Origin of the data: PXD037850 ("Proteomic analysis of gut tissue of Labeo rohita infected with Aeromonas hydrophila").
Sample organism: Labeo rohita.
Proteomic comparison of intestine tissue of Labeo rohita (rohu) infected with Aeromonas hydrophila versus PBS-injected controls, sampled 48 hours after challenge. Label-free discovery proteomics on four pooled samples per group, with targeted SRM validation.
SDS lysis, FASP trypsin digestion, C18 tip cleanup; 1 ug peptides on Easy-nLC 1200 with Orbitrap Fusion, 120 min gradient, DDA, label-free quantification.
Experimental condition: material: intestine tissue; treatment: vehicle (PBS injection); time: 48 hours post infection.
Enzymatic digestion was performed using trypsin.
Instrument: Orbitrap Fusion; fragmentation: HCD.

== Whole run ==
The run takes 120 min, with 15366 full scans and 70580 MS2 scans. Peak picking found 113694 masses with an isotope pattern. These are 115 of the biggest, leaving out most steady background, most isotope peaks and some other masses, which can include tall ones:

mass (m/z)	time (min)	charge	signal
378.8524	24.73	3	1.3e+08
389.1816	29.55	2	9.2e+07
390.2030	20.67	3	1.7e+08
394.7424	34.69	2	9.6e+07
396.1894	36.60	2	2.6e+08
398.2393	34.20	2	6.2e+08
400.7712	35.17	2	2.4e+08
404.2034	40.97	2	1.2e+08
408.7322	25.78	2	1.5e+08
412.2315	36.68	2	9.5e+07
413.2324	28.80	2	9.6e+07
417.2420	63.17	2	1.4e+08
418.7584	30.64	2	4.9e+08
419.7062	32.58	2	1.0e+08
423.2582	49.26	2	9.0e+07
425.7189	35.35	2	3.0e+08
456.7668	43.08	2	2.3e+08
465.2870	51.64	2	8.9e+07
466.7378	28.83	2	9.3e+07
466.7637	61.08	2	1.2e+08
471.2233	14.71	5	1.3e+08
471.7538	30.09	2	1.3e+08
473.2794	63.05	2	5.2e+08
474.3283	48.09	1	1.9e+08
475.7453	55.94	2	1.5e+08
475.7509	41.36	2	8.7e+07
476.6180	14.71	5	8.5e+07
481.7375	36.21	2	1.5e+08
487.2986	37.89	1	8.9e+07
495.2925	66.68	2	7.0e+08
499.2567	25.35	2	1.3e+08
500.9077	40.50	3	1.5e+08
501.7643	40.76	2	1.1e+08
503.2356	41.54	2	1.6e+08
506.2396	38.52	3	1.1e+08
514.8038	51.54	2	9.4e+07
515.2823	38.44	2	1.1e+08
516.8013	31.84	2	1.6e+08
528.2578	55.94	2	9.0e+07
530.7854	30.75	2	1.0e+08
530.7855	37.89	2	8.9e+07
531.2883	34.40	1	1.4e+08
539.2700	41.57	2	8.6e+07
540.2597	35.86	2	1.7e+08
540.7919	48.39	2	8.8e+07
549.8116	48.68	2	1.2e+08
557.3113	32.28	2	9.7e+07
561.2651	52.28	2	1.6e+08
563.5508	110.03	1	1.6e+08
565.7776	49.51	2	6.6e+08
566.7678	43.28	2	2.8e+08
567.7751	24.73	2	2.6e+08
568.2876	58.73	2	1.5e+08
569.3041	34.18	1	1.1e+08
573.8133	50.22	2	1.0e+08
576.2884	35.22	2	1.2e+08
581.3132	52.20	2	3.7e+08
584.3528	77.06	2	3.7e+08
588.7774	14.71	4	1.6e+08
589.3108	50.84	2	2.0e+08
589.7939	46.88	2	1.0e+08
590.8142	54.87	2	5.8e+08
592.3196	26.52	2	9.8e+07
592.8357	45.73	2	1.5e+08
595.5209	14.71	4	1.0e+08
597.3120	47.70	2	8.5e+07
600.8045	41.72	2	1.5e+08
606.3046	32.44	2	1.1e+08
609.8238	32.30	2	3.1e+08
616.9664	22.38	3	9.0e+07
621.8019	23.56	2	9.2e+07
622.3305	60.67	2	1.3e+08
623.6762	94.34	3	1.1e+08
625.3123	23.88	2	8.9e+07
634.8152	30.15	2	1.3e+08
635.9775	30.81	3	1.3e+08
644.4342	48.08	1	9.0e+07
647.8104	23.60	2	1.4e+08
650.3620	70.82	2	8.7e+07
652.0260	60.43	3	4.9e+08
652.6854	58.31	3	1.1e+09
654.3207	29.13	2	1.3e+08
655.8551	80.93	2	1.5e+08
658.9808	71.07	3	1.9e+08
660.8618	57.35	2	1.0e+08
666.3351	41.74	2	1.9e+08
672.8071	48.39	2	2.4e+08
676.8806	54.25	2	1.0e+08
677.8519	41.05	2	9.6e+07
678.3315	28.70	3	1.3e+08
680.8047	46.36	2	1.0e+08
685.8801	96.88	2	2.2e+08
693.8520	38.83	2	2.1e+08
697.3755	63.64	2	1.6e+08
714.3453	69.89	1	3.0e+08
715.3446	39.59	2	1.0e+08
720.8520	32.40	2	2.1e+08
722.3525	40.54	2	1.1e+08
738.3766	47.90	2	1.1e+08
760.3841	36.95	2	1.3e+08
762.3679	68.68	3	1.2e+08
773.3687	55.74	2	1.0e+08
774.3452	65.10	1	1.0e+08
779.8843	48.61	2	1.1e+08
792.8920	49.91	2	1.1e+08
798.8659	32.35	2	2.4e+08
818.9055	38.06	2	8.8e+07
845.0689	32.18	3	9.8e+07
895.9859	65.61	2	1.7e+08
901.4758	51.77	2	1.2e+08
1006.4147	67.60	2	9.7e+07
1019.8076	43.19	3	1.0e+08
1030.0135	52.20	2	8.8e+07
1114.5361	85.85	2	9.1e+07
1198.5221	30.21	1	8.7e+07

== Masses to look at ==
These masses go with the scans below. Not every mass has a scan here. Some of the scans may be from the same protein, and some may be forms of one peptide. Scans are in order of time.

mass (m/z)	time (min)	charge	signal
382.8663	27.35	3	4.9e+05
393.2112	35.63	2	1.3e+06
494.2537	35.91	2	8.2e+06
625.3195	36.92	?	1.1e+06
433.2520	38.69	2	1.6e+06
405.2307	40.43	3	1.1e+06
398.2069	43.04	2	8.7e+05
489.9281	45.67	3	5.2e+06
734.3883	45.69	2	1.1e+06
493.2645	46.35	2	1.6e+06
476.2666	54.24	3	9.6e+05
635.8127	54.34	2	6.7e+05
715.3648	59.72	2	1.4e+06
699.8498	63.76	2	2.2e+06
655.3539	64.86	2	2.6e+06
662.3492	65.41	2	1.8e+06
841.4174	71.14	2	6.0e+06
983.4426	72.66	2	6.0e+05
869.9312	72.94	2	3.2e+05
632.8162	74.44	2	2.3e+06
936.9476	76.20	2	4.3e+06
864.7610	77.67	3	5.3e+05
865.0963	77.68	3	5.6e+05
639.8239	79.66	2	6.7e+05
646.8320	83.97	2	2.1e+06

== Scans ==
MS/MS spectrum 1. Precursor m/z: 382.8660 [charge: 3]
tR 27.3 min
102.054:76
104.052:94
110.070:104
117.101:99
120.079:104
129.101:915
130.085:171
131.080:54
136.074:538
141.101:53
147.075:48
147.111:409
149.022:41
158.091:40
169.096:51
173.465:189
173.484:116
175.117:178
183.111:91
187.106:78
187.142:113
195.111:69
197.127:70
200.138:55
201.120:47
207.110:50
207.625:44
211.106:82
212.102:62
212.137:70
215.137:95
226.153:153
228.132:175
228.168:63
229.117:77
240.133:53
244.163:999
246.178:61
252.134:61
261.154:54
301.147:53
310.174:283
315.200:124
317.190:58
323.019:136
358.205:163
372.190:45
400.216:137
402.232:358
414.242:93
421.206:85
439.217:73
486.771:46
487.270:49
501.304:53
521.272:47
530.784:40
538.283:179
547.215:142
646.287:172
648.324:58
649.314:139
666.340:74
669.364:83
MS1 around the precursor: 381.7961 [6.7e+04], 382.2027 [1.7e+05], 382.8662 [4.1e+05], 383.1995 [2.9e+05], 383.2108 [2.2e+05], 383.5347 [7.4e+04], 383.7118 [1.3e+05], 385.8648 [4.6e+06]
Marked peaks: y1 147.111, y2 244.163, y3 315.200, y4 402.232, y5 501.304, b2 228.168, b4 400.216, b6 646.287, y1-H2O 129.101, y1-NH3 130.085, y2-H2O 226.153, internal KGD 301.147, M immonium 104.052
Sequences that fit:
- VKGDMDVSAPK (near certain)

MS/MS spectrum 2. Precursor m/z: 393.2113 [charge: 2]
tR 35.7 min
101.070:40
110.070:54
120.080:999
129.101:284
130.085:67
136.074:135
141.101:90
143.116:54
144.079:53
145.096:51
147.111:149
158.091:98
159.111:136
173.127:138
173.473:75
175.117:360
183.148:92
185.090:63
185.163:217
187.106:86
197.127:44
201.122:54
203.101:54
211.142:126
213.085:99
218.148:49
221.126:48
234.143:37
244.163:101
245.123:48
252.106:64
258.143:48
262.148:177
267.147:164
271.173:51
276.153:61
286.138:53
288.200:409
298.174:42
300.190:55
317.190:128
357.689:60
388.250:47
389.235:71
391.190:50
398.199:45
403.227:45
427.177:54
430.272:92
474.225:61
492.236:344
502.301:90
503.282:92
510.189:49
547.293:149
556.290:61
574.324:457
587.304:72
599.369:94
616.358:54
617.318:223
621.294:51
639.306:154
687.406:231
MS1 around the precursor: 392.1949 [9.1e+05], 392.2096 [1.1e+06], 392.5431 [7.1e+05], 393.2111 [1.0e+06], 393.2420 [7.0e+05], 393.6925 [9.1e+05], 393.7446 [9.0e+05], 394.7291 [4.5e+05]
Marked peaks: y1 175.117, y2 288.200, y3 403.227, y5 617.318, y6 2+ 357.689, y1-NH3 158.091, y2-NH3 271.173, a2 141.101
Sequences that fit:
- APDVDIR (very likely)

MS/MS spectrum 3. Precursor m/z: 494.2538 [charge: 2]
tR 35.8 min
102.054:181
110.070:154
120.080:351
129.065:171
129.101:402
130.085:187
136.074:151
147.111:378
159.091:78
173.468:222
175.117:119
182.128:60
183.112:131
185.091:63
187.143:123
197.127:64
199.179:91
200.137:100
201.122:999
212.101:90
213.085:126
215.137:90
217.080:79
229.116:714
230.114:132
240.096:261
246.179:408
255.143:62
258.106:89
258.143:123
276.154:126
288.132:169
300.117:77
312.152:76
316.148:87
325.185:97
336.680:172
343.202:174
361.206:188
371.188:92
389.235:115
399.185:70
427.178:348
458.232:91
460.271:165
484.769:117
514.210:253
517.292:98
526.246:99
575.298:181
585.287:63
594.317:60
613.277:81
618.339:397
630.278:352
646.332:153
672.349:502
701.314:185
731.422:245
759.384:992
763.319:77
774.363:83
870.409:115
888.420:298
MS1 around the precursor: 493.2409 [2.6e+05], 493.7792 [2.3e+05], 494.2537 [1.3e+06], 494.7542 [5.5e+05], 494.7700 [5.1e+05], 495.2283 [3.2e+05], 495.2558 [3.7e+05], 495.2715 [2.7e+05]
Marked peaks: y1 147.111, y2 246.179, y3 361.206, y4 460.271, y5 575.298, y6 672.349, y6 2+ 336.680, y7 759.384, y8 888.420, b2 229.116, b3 316.148, y1-H2O 129.101, y1-NH3 130.085, y7-H2O 2+ 371.188, y8-H2O 870.409, a2 201.122, internal SP 185.091, internal PD 213.085, internal ES 217.080, internal SPD 300.117, internal PDV 312.152, internal SPDV 399.185, internal PDVD 427.178, internal PDVDV 526.246, E immonium 102.054
Sequences that fit:
- VESPDVDVK (near certain)

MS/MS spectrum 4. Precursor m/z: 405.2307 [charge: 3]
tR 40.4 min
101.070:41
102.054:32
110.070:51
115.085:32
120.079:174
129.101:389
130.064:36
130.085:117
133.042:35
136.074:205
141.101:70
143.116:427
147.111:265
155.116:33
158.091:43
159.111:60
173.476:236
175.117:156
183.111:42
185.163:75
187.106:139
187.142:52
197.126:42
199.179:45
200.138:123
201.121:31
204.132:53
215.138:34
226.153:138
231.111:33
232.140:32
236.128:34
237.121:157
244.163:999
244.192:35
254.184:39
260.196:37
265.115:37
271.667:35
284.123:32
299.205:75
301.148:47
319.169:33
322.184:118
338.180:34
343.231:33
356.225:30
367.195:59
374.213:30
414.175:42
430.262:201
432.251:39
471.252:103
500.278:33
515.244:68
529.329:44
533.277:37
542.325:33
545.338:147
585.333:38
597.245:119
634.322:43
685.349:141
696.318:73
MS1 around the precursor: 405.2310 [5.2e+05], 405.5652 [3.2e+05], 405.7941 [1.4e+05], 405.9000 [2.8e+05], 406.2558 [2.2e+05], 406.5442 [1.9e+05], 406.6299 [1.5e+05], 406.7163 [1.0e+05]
Marked peaks: y1 147.111, y2 244.163, y3 343.231, y4 430.262, y5 529.329, b2 299.205, b3 356.225, b4 471.252, b4 2+ 236.128, b6 685.349, y1-H2O 129.101, y1-NH3 130.085, y2-H2O 226.153, b2-H2O 2+ 141.101, a1 143.116, internal VS-CO 159.111, internal VS 187.106, internal VP 197.126, internal KGD 301.148
Sequences that fit:
- [+57.0215]-LKGDVDVSVPK (likely)

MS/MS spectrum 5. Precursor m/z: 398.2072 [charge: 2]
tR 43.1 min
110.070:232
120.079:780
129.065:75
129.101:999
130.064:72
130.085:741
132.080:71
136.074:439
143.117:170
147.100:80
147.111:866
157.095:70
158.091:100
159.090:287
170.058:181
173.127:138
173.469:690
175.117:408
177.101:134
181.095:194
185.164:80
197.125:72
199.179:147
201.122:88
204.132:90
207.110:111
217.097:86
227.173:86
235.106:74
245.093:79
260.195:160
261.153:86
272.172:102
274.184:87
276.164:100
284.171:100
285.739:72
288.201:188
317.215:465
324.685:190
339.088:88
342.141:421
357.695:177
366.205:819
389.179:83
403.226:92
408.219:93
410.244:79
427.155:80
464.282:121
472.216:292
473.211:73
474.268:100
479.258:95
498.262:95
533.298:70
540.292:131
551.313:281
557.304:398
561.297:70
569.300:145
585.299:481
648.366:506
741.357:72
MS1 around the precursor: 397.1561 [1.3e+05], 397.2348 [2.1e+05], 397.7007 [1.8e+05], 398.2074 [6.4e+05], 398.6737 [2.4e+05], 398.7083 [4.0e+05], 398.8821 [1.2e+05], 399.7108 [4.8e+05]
Marked peaks: y1 147.111, y2 260.195, y3 317.215, y4 464.282, y5 551.313, y5 2+ 276.164, y6 648.366, y6 2+ 324.685, b2 245.093, y1-H2O 129.101, y1-NH3 130.085, y5-H2O 533.298, b2-CH4SO 181.095, b5-CH4SO 472.216, b6-CH4SO 585.299, a2 217.097, precursor-CH4SO 2+ 366.205, internal PSFG 389.179, F immonium 120.079
Sequences that fit:
- M[+15.9949]PSFGLK (toss-up)
- M[+15.9949]PSFGIK (toss-up)

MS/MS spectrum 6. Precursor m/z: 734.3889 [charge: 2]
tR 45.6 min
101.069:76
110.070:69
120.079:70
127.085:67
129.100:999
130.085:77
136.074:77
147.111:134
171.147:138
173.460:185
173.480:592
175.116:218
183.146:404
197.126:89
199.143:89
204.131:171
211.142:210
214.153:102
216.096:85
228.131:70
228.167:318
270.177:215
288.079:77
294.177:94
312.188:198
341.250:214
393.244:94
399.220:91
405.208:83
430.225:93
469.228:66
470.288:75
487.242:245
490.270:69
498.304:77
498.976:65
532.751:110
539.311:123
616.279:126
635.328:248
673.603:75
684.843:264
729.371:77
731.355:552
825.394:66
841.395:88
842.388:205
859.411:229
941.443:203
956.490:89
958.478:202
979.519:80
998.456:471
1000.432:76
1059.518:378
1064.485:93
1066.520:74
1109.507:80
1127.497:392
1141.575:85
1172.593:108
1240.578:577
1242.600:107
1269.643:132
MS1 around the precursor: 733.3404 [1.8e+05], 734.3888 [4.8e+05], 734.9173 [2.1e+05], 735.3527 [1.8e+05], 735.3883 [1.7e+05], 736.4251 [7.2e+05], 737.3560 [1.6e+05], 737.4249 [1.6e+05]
Marked peaks: y1 147.111, y2 204.131, y4 430.225, y5 487.242, y6 616.279, y7 729.371, y9 941.443, y10 998.456, y11 1127.497, y12 1240.578, y13 2+ 684.843, b2 228.167, b3 341.250, b4 470.288, y1-H2O 129.100, y1-NH3 130.085, y11-H2O 1109.507, b2-NH3 211.142
Sequences that fit:
- VKIEGPDIEGPEGK (near certain)

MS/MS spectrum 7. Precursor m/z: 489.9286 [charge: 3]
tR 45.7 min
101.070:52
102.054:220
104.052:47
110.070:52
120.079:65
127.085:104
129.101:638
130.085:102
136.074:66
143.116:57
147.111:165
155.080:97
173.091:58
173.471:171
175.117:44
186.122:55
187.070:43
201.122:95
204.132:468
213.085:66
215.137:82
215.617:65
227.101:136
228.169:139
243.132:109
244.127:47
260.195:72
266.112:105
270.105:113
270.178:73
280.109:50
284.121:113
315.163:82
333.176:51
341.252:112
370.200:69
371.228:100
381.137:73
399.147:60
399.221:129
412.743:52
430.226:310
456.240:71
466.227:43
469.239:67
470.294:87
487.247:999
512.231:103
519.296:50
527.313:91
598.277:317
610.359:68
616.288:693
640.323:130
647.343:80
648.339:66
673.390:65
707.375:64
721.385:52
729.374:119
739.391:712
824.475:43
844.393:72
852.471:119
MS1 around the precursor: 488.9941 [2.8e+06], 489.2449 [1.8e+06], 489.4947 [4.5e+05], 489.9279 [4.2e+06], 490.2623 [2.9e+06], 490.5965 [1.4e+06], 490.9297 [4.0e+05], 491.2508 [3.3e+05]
The same neutral mass as scan 6, at another charge and at about the same time. The peaks in common include scan 6's b3, b4, y1, y2, y4, y5, y6 and y7.
Marked peaks: y1 147.111, y2 204.132, y3 333.176, y4 430.226, y4 2+ 215.617, y5 487.247, y5 2+ 244.127, y6 616.288, y7 729.374, y8 844.393, b2 228.169, b3 341.252, b4 470.294, b5 527.313, b7 739.391, b7 2+ 370.200, b8 852.471, y1-H2O 129.101, y1-NH3 130.085, y2-H2O 186.122, y3-H2O 315.163, y5-H2O 469.239, y6-H2O 598.277, b7-H2O 721.385, a8 824.475, internal GP-CO 127.085, internal GP 155.080, internal EG 187.070, internal PD 213.085, internal IE-CO 215.137, internal PE 227.101, internal IE 243.132, internal EGP-H2O 266.112, internal GPD 270.105, internal EGP 284.121, internal KIE 371.228, internal EGPD 399.147, internal PDIEG 512.231, E immonium 102.054
Sequences that fit:
- VKIEGPDIEGPEGK (near certain)

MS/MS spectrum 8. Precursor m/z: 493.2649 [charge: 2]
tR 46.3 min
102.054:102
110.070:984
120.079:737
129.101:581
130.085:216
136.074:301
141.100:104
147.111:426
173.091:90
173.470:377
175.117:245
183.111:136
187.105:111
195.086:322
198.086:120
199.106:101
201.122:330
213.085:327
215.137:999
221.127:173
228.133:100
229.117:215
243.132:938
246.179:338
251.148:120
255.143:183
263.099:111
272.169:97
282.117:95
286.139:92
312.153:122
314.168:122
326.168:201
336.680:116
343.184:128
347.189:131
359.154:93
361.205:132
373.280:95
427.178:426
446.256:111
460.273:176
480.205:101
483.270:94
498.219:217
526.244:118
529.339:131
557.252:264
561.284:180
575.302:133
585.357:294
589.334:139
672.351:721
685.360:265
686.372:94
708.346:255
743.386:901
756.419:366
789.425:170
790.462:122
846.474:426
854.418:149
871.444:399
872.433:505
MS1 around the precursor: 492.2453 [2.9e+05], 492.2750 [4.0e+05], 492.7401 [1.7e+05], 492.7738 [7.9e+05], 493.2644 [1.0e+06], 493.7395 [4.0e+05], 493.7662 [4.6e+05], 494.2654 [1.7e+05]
Marked peaks: y1 147.111, y2 246.179, y3 361.205, y4 460.273, y5 575.302, y6 672.351, y6 2+ 336.680, y7 743.386, y8 872.433, b2 243.132, b3 314.168, b5 526.244, y1-H2O 129.101, y1-NH3 130.085, y8-H2O 854.418, a2 215.137, internal PDV 312.153, internal PDVD 427.178, E immonium 102.054
Sequences that fit:
- IEAPDVDVK (near certain)

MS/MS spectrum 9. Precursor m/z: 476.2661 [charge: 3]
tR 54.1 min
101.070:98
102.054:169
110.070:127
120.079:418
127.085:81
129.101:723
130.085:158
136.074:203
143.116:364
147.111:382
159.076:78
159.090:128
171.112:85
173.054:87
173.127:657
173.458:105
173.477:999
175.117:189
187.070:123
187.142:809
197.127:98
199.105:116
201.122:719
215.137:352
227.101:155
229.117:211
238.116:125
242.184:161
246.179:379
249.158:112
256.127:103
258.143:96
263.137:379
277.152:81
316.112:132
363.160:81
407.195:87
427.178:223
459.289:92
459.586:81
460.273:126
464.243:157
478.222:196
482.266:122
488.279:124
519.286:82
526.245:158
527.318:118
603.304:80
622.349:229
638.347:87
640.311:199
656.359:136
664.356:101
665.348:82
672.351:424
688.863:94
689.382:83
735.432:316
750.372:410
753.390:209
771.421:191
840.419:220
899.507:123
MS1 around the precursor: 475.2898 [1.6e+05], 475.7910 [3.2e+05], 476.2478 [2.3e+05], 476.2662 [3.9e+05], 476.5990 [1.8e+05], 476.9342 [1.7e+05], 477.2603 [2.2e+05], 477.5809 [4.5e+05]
Marked peaks: y1 147.111, y2 246.179, y4 460.273, y6 672.351, y7 771.421, y8 899.507, y12 2+ 664.356, b2 229.117, b6 656.359, y1-H2O 129.101, y1-NH3 130.085, b6-H2O 638.347, a2 201.122, a3 258.143, internal EGE 316.112, internal PDVD 427.178, internal PDVDV 526.245, E immonium 102.054
Sequences that fit:
- VEGEIKVPDVDVK (near certain)

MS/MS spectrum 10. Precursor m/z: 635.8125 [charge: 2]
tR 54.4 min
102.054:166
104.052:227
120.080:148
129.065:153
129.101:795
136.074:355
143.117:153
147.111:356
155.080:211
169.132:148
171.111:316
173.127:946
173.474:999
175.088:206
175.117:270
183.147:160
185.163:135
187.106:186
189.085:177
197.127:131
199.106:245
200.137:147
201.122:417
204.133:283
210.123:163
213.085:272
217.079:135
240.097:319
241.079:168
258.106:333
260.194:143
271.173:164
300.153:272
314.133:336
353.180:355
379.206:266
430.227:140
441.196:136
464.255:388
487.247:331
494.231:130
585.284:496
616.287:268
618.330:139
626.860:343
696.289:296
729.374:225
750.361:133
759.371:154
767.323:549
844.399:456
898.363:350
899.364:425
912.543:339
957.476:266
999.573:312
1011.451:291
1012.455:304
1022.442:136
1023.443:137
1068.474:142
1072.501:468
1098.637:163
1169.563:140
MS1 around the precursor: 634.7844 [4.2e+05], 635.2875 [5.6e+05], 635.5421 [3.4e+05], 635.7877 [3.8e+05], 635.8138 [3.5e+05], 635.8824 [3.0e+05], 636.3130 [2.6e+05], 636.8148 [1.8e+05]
Marked peaks: y1 147.111, y2 204.133, y4 430.227, y5 487.247, y6 616.287, y7 729.374, y8 844.399, y9 957.476, y10 1072.501, y11 1169.563, y11 2+ 585.284, b2 199.106, b3 314.133, y1-H2O 129.101, y2-NH3 187.106, a2 171.111, internal IEG 300.153, internal PDLD 441.196, E immonium 102.054
Sequences that fit:
- TPDLDIEGPEGK (near certain)

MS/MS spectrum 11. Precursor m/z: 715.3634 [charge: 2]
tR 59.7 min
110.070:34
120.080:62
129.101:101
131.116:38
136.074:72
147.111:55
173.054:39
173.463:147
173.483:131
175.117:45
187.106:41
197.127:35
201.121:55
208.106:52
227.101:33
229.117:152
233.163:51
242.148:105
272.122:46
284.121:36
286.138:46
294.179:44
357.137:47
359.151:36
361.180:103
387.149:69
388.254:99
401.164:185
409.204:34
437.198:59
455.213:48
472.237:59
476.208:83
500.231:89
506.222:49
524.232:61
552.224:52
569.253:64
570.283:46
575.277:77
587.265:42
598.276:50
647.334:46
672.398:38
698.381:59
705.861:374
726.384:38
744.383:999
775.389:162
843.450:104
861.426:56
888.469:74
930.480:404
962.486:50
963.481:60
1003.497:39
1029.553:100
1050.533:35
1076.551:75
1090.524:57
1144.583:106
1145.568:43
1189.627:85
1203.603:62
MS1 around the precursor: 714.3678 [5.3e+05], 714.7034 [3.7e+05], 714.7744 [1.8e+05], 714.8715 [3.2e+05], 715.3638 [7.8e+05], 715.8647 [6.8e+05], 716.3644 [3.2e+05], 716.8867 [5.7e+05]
Marked peaks: y1 147.111, y4 388.254, y7 647.334, y8 744.383, y9 843.450, y10 930.480, y11 1029.553, y12 1144.583, b2 173.054, b3 286.138, b4 401.164, b5 500.231, b6 587.265, y1-H2O 129.101, y8-H2O 726.384, b6-H2O 569.253, a5 472.237, internal VS 187.106, internal VP 197.127, internal DI-CO 201.121, internal DI 229.117, internal AGL 242.148, internal PSGD 357.137
Sequences that fit:
- GDIDVSVPSGDAGLK (near certain)

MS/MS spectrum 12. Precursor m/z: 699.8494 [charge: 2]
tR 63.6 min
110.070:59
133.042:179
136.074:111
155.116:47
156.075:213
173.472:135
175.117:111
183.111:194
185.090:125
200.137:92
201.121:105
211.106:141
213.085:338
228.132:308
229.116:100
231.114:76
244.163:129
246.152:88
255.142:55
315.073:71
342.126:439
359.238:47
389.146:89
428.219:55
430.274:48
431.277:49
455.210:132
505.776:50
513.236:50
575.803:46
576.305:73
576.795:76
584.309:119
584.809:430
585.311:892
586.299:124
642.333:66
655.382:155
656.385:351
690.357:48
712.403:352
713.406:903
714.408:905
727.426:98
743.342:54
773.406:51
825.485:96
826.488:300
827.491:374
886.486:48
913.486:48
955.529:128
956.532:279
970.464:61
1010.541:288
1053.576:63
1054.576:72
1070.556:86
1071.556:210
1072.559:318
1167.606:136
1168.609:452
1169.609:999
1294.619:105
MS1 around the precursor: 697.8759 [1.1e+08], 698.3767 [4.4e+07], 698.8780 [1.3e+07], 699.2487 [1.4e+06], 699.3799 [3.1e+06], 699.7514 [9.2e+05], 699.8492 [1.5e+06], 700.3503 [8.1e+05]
Marked peaks: y2 244.163, y8 913.486, y9 1010.541, y9 2+ 505.776, b2 229.116, b3 389.146, b2-H2O 211.106, a2 201.121, C(cam) immonium 133.042
Sequences that fit:
- VEC[+57.0215]PDVDINLPK (very likely)

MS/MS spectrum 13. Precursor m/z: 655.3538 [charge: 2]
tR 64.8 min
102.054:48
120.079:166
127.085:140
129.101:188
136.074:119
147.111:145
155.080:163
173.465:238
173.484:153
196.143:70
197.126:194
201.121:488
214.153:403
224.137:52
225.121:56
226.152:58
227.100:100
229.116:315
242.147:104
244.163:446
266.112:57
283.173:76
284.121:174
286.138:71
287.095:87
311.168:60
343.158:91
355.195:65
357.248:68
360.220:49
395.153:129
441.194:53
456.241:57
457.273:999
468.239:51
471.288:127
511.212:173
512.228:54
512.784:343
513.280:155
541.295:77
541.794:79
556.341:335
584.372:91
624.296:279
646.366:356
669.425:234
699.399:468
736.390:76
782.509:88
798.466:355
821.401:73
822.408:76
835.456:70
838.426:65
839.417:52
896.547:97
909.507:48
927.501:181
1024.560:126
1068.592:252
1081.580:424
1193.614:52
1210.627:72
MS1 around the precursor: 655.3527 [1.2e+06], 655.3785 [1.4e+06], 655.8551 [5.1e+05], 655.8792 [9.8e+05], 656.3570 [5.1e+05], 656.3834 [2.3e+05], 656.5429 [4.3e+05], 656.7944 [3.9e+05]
Marked peaks: y1 147.111, y2 244.163, y3 357.248, y4 471.288, y5 584.372, y6 699.399, y7 798.466, y8 927.501, y9 1024.560, y9 2+ 512.784, y10 1081.580, y10 2+ 541.295, y11 1210.627, b2 229.116, b3 286.138, b5 512.228, b8 839.417, y1-H2O 129.101, y2-H2O 226.152, y8-H2O 909.507, b8-H2O 821.401, a2 201.121, internal EGP-H2O 266.112, internal EGP 284.121, internal DIN 343.158, internal PEVD 441.194, internal DINL 456.241, E immonium 102.054, y10 2+ isotope 541.794, b8-H2O isotope 822.408
Sequences that fit:
- VEGPEVDINLPK (near certain)

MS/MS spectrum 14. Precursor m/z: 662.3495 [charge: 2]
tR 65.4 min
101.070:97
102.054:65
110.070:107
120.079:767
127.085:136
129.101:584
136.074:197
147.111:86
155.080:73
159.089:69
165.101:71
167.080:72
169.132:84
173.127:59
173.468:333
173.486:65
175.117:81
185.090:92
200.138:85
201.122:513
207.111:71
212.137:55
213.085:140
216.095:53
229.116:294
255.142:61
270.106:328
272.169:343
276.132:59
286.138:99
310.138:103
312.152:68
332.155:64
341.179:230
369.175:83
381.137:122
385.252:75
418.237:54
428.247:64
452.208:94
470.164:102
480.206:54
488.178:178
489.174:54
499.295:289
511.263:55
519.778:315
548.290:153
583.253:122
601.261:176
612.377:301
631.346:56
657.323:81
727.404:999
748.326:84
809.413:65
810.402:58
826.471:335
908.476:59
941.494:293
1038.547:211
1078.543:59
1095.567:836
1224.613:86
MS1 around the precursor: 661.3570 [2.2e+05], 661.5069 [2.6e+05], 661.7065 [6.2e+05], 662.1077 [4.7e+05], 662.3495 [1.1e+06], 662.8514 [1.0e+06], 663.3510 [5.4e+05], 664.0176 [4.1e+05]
Marked peaks: y1 175.117, y2 272.169, y3 385.252, y4 499.295, y5 612.377, y6 727.404, y7 826.471, y8 941.494, y9 1038.547, y9 2+ 519.778, y10 1095.567, y10 2+ 548.290, y11 1224.613, b2 229.116, b3 286.138, y2-NH3 255.142, y9-NH3 2+ 511.263, y10-NH3 1078.543, b5-H2O 480.206, a2 201.122, internal GP-CO 127.085, internal GP 155.080, internal PD-CO 185.090, internal PD 213.085, internal GPD 270.106, internal PDV 312.152, internal GPDV 369.175, E immonium 102.054
Sequences that fit:
- VEGPDVDINLPR (near certain)

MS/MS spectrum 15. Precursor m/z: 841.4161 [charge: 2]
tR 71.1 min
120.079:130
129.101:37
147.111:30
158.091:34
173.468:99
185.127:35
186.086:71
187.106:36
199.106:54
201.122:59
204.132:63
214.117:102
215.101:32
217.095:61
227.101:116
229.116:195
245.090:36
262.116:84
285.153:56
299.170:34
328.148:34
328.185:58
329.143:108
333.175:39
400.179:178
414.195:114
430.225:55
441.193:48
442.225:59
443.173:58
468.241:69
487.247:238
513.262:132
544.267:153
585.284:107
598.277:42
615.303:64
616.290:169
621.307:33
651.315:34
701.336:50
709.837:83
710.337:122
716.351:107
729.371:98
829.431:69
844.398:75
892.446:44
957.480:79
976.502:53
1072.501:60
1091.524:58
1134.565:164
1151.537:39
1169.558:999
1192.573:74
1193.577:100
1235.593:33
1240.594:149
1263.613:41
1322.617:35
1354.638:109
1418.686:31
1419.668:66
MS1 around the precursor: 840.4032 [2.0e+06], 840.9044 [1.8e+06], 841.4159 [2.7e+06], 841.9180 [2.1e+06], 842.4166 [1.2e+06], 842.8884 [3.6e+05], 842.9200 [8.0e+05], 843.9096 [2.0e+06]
Marked peaks: y1 147.111, y2 204.132, y3 333.175, y4 430.225, y5 487.247, y6 616.290, y7 729.371, y8 844.398, y9 957.480, y10 1072.501, y11 1169.558, y11 2+ 585.284, y12 1240.594, y13 1354.638, b2 229.116, b3 328.185, b4 442.225, b5 513.262, y1-H2O 129.101, y2-NH3 187.106, y6-H2O 598.277, y11-H2O 1151.537, a2 201.122, internal NA-CO 158.091, internal NA 186.086, internal PE-CO 199.106, internal VN 214.117, internal DV 215.101, internal PE 227.101, internal VNA 285.153, internal DVN 329.143, internal DVNA 400.179, internal PDLD 441.193
Sequences that fit:
- IDVNAPDLDIEGPEGK (toss-up)
- IDVNAPDLDLEGPEGK (toss-up)
Probably mixed in: FNPETDFLTAPNGEK, charge 2, m/z 840.41; its peaks: b2 262.116, y5 544.267, y6 615.303, y7 716.351, y8 829.431, y9 976.502, y10 1091.524, y11 1192.573

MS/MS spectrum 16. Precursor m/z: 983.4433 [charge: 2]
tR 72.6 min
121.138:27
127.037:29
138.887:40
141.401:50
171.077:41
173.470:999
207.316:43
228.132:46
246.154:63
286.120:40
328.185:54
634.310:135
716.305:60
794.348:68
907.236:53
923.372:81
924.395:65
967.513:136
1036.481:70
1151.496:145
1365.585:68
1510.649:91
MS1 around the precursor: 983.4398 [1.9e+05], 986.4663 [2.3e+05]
Marked peaks: y6 634.310, y7 794.348, y8 923.372, y9 1036.481, y10 1151.496, y12 1365.585, b3 328.185, b7 716.305
Sequences that fit:
- VDIEGSDVDIEC[+57.0215]PEGGFK (very likely)

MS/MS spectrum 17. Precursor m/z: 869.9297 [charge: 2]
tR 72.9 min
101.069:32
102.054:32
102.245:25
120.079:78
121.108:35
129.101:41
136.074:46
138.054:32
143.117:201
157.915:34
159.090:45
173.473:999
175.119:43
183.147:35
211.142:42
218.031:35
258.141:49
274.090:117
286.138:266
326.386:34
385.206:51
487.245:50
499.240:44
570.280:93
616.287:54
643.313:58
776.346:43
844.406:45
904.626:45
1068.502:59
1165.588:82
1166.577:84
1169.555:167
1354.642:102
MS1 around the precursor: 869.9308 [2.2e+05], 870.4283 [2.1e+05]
Marked peaks: y5 487.245, y6 616.287, y8 844.406, y11 1169.555, y13 1354.642, b2 286.138, b3 385.206, b4 499.240, b5 570.280, y1-H2O 129.101, y15-NH3 2+ 776.346, a1 143.117, a2 258.141, E immonium 102.054
Sequences that fit:
- [+57.0215]-IDVNAPDLDIEGPEGK (long shot)
- [+57.0215]-IDVNAPDLDLEGPEGK (long shot)

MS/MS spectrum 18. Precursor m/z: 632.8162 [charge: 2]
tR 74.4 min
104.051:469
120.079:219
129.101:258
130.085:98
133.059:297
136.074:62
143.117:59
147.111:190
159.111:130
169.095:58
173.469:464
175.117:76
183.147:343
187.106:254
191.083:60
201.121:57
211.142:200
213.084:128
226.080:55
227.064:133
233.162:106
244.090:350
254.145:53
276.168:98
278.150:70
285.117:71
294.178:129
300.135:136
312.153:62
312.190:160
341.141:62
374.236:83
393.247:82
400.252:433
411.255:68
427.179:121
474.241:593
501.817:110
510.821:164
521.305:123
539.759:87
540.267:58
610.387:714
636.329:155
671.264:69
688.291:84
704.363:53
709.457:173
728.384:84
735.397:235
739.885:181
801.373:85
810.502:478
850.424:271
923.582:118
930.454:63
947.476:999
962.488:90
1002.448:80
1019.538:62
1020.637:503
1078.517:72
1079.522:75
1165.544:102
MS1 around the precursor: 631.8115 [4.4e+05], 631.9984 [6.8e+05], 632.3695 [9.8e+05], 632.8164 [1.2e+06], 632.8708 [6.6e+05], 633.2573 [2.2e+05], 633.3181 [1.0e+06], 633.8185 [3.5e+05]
Marked peaks: y1 147.111, y3 374.236, y4 521.305, y5 636.329, y6 735.397, y7 850.424, y8 947.476, y8 2+ 474.241, y9 1078.517, y9 2+ 539.759, y10 1165.544, b2 187.106, y1-H2O 129.101, y1-NH3 130.085, y8-NH3 930.454, b2-H2O 169.095, b3-H2O 300.135, a2 159.111, internal PDV 312.153, internal PDVD 427.179, internal PDVDFN 688.291, M immonium 104.051, F immonium 120.079, y9 isotope 1079.522
Sequences that fit:
- VSMPDVDFNLK (near certain)
Probably mixed in: DQPLTVPLPGVK, charge 2, m/z 632.37; its peaks: b2 244.090, b3 341.141, y4 400.252, y6 610.387, y7 709.457, y8 810.502, y9 923.582, y10 1020.637

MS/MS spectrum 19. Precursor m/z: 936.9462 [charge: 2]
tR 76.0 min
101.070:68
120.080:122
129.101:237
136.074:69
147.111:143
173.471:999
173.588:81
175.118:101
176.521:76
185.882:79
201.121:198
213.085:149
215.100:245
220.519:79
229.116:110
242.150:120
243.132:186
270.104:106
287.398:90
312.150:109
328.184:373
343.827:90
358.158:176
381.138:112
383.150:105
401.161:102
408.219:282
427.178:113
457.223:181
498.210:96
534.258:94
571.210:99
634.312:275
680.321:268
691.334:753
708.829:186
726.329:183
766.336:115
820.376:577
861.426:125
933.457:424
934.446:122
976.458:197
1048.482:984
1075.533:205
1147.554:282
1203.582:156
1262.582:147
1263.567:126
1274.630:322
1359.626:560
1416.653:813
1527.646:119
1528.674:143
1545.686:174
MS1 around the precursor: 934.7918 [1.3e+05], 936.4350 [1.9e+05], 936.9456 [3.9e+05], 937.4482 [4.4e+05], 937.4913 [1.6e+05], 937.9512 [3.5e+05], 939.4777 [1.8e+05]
Marked peaks: y1 147.111, y4 408.219, y6 634.312, y7 691.334, y8 820.376, y9 933.457, y10 1048.482, y11 1147.554, y12 1262.582, y13 1359.626, y13 2+ 680.321, y14 1416.653, y14 2+ 708.829, y15 1545.686, b2 215.100, b3 328.184, b4 457.223, b7 726.329, y1-H2O 129.101, y15-NH3 1528.674, internal DI-CO 201.121, internal PD 213.085, internal DI 229.116, internal IE 243.132, internal GPD 270.104, internal PDV 312.150, internal DIE 358.158, internal PDVD 427.178, F immonium 120.080
Sequences that fit:
- VDIEGPDVDIEGPEGGFK (near certain)

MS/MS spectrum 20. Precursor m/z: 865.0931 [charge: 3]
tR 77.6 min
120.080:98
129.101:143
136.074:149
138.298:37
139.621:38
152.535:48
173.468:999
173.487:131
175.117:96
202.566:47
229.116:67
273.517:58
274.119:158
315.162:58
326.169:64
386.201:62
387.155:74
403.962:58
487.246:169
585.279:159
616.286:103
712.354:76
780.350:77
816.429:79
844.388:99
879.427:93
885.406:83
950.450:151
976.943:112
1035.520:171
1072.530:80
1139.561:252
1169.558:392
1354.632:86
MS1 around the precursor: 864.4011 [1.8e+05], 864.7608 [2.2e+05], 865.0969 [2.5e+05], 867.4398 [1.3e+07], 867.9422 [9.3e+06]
Marked peaks: y5 487.246, y6 616.286, y8 844.388, y10 1072.530, y11 1169.558, y11 2+ 585.279, y13 1354.632, b4 387.155, b11 1139.561, b14 2+ 712.354, y1-H2O 129.101, y3-H2O 315.162, internal PDL 326.169
Sequences that fit:
- GDVDIKGPEIDVNAPDLDIEGPEGK as its M+1 isotope (very likely)

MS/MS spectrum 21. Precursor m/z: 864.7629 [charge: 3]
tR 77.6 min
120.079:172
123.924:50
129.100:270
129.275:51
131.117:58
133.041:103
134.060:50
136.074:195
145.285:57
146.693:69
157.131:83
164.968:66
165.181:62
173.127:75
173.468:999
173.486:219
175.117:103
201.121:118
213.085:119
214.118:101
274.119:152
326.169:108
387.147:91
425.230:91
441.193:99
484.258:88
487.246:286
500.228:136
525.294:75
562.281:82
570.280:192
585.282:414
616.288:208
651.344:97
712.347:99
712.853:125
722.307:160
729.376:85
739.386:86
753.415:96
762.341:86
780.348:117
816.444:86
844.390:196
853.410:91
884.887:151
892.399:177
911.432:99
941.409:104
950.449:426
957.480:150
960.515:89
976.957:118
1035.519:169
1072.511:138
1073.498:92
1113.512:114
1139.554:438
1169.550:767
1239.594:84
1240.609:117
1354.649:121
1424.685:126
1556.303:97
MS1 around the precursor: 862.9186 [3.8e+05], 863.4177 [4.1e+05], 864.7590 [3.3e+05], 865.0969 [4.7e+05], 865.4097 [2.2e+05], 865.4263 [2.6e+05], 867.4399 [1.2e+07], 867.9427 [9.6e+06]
Marked peaks: y5 487.246, y6 616.288, y7 729.376, y8 844.390, y9 957.480, y10 1072.511, y11 1169.550, y11 2+ 585.282, y12 1240.609, y13 1354.649, b4 387.147, b5 500.228, b9 911.432, b11 1139.554, b11 2+ 570.280, b14 2+ 712.347, y1-H2O 129.100, b21-NH3 2+ 1073.498, internal PDL 326.169, internal PDLD 441.193, b14 2+ isotope 712.853
Sequences that fit:
- GDVDIKGPEIDVNAPDLDIEGPEGK (near certain)

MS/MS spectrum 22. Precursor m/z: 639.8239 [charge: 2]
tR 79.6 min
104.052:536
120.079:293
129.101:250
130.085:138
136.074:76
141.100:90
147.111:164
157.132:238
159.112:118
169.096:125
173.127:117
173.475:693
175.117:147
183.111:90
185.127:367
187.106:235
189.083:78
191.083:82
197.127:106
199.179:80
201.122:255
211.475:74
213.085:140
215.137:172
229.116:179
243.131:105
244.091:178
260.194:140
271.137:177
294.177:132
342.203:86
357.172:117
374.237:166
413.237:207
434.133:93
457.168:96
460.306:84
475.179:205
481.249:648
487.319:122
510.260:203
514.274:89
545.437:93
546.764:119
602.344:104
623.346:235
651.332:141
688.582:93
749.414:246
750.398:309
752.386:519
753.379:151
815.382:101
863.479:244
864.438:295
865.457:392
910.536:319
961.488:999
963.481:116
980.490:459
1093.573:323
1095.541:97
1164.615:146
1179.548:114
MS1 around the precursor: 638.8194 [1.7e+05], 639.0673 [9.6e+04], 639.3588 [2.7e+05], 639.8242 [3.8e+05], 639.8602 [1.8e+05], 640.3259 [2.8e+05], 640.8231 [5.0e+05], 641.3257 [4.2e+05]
Marked peaks: y1 147.111, y2 260.194, y3 374.237, y4 487.319, y5 602.344, y6 749.414, y7 864.438, y8 961.488, y8 2+ 481.249, y9 2+ 546.764, b2 187.106, y1-H2O 129.101, y1-NH3 130.085, b2-H2O 169.096, a2 159.112, internal PDFD 475.179, M immonium 104.052, F immonium 120.079
Sequences that fit:
- VSMPDFDINLK (near certain)

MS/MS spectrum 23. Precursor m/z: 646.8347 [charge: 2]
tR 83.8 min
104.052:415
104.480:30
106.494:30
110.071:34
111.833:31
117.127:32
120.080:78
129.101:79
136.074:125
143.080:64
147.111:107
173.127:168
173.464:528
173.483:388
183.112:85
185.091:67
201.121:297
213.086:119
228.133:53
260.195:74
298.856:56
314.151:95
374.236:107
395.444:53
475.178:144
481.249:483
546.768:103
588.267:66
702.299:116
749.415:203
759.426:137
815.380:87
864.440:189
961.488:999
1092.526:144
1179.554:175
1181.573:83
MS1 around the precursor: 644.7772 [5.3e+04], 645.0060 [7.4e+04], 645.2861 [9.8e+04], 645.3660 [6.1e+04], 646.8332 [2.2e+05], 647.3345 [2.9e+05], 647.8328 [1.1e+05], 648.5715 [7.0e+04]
Marked peaks: y1 147.111, y2 260.195, y3 374.236, y6 749.415, y7 864.440, y8 961.488, y8 2+ 481.249, y9 1092.526, y9 2+ 546.768, y10 1179.554, b2 201.121, y1-H2O 129.101, b2-H2O 183.112, b3-H2O 314.151, a2 173.127, internal PD-CO 185.091, internal PD 213.086, internal IN 228.133, internal PDFD 475.178, internal PDFDIN 702.299, M immonium 104.052, F immonium 120.080
Sequences that fit:
- ISMPDFDINLK (near certain)

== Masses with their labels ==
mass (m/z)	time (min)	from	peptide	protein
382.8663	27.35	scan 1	VKGDMDVSAPK	Neuroblast differentiation-associated AHNAK isoform X1 (A0A498NU79)
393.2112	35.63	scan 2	APDVDIR	Neuroblast differentiation-associated AHNAK isoform X1 (A0A498NU79)
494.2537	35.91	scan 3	VESPDVDVK	Neuroblast differentiation-associated AHNAK isoform X1 (A0A498NU79)
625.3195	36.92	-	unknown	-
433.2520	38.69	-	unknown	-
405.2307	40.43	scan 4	[+57.0215]-LKGDVDVSVPK (uncertain)	Neuroblast differentiation-associated AHNAK isoform X1 (A0A498NU79), if the peptide is right
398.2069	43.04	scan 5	M[+15.9949]PSFGLK (I or L uncertain)	Neuroblast differentiation-associated AHNAK isoform X1 (A0A498NU79)
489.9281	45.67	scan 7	VKIEGPDIEGPEGK	Neuroblast differentiation-associated AHNAK isoform X1 (A0A498NU79)
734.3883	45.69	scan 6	VKIEGPDIEGPEGK	Neuroblast differentiation-associated AHNAK isoform X1 (A0A498NU79)
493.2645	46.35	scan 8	IEAPDVDVK	Neuroblast differentiation-associated AHNAK isoform X1 (A0A498NU79)
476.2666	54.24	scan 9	VEGEIKVPDVDVK	Neuroblast differentiation-associated AHNAK isoform X1 (A0A498NU79)
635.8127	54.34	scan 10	TPDLDIEGPEGK	Neuroblast differentiation-associated AHNAK isoform X1 (A0A498NU79)
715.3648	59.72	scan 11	GDIDVSVPSGDAGLK	Neuroblast differentiation-associated AHNAK isoform X1 (A0A498NU79)
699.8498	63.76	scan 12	VEC[+57.0215]PDVDINLPK	Neuroblast differentiation-associated AHNAK isoform X1 (A0A498NU79)
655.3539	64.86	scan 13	VEGPEVDINLPK	Neuroblast differentiation-associated AHNAK isoform X1 (A0A498NU79)
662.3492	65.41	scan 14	VEGPDVDINLPR	Neuroblast differentiation-associated AHNAK isoform X1 (A0A498NU79)
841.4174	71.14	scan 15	IDVNAPDLDIEGPEGK (I or L uncertain)	Neuroblast differentiation-associated AHNAK isoform X1 (A0A498NU79)
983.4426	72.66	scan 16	VDIEGSDVDIEC[+57.0215]PEGGFK	Neuroblast differentiation-associated AHNAK isoform X1 (A0A498NU79)
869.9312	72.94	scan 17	[+57.0215]-IDVNAPDLDIEGPEGK (only a guess)	Neuroblast differentiation-associated AHNAK isoform X1 (A0A498NU79), if the peptide is right
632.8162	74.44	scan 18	VSMPDVDFNLK	Neuroblast differentiation-associated AHNAK isoform X1 (A0A498NU79)
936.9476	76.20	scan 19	VDIEGPDVDIEGPEGGFK	Neuroblast differentiation-associated AHNAK isoform X1 (A0A498NU79)
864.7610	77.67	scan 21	GDVDIKGPEIDVNAPDLDIEGPEGK	Neuroblast differentiation-associated AHNAK isoform X1 (A0A498NU79)
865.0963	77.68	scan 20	GDVDIKGPEIDVNAPDLDIEGPEGK as its M+1 isotope	Neuroblast differentiation-associated AHNAK isoform X1 (A0A498NU79)
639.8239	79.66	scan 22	VSMPDFDINLK	Neuroblast differentiation-associated AHNAK isoform X1 (A0A498NU79)
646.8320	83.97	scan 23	ISMPDFDINLK	Neuroblast differentiation-associated AHNAK isoform X1 (A0A498NU79)

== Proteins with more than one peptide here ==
- Scans 1, 2, 3, 5, 6, 7, 8, 9, 10, 11, 12, 13, 14, 15, 16, 18, 19, 20, 21, 22 and 23: 19 peptides of Neuroblast differentiation-associated AHNAK isoform X1 (ROHU_014475, A0A498NU79). These scans cover residues 6-12, 16-24, 34-40, 102-115, 156-168, 483-491, 548-562, 730-740, 750-767, 804-819, 835-845, 869-886, 902-938, 1021-1032, 1854-1865, 1906-1916, 1998-2009 and 2025-2035 of its 3796 residues. Scans 4 and 17 may belong here too.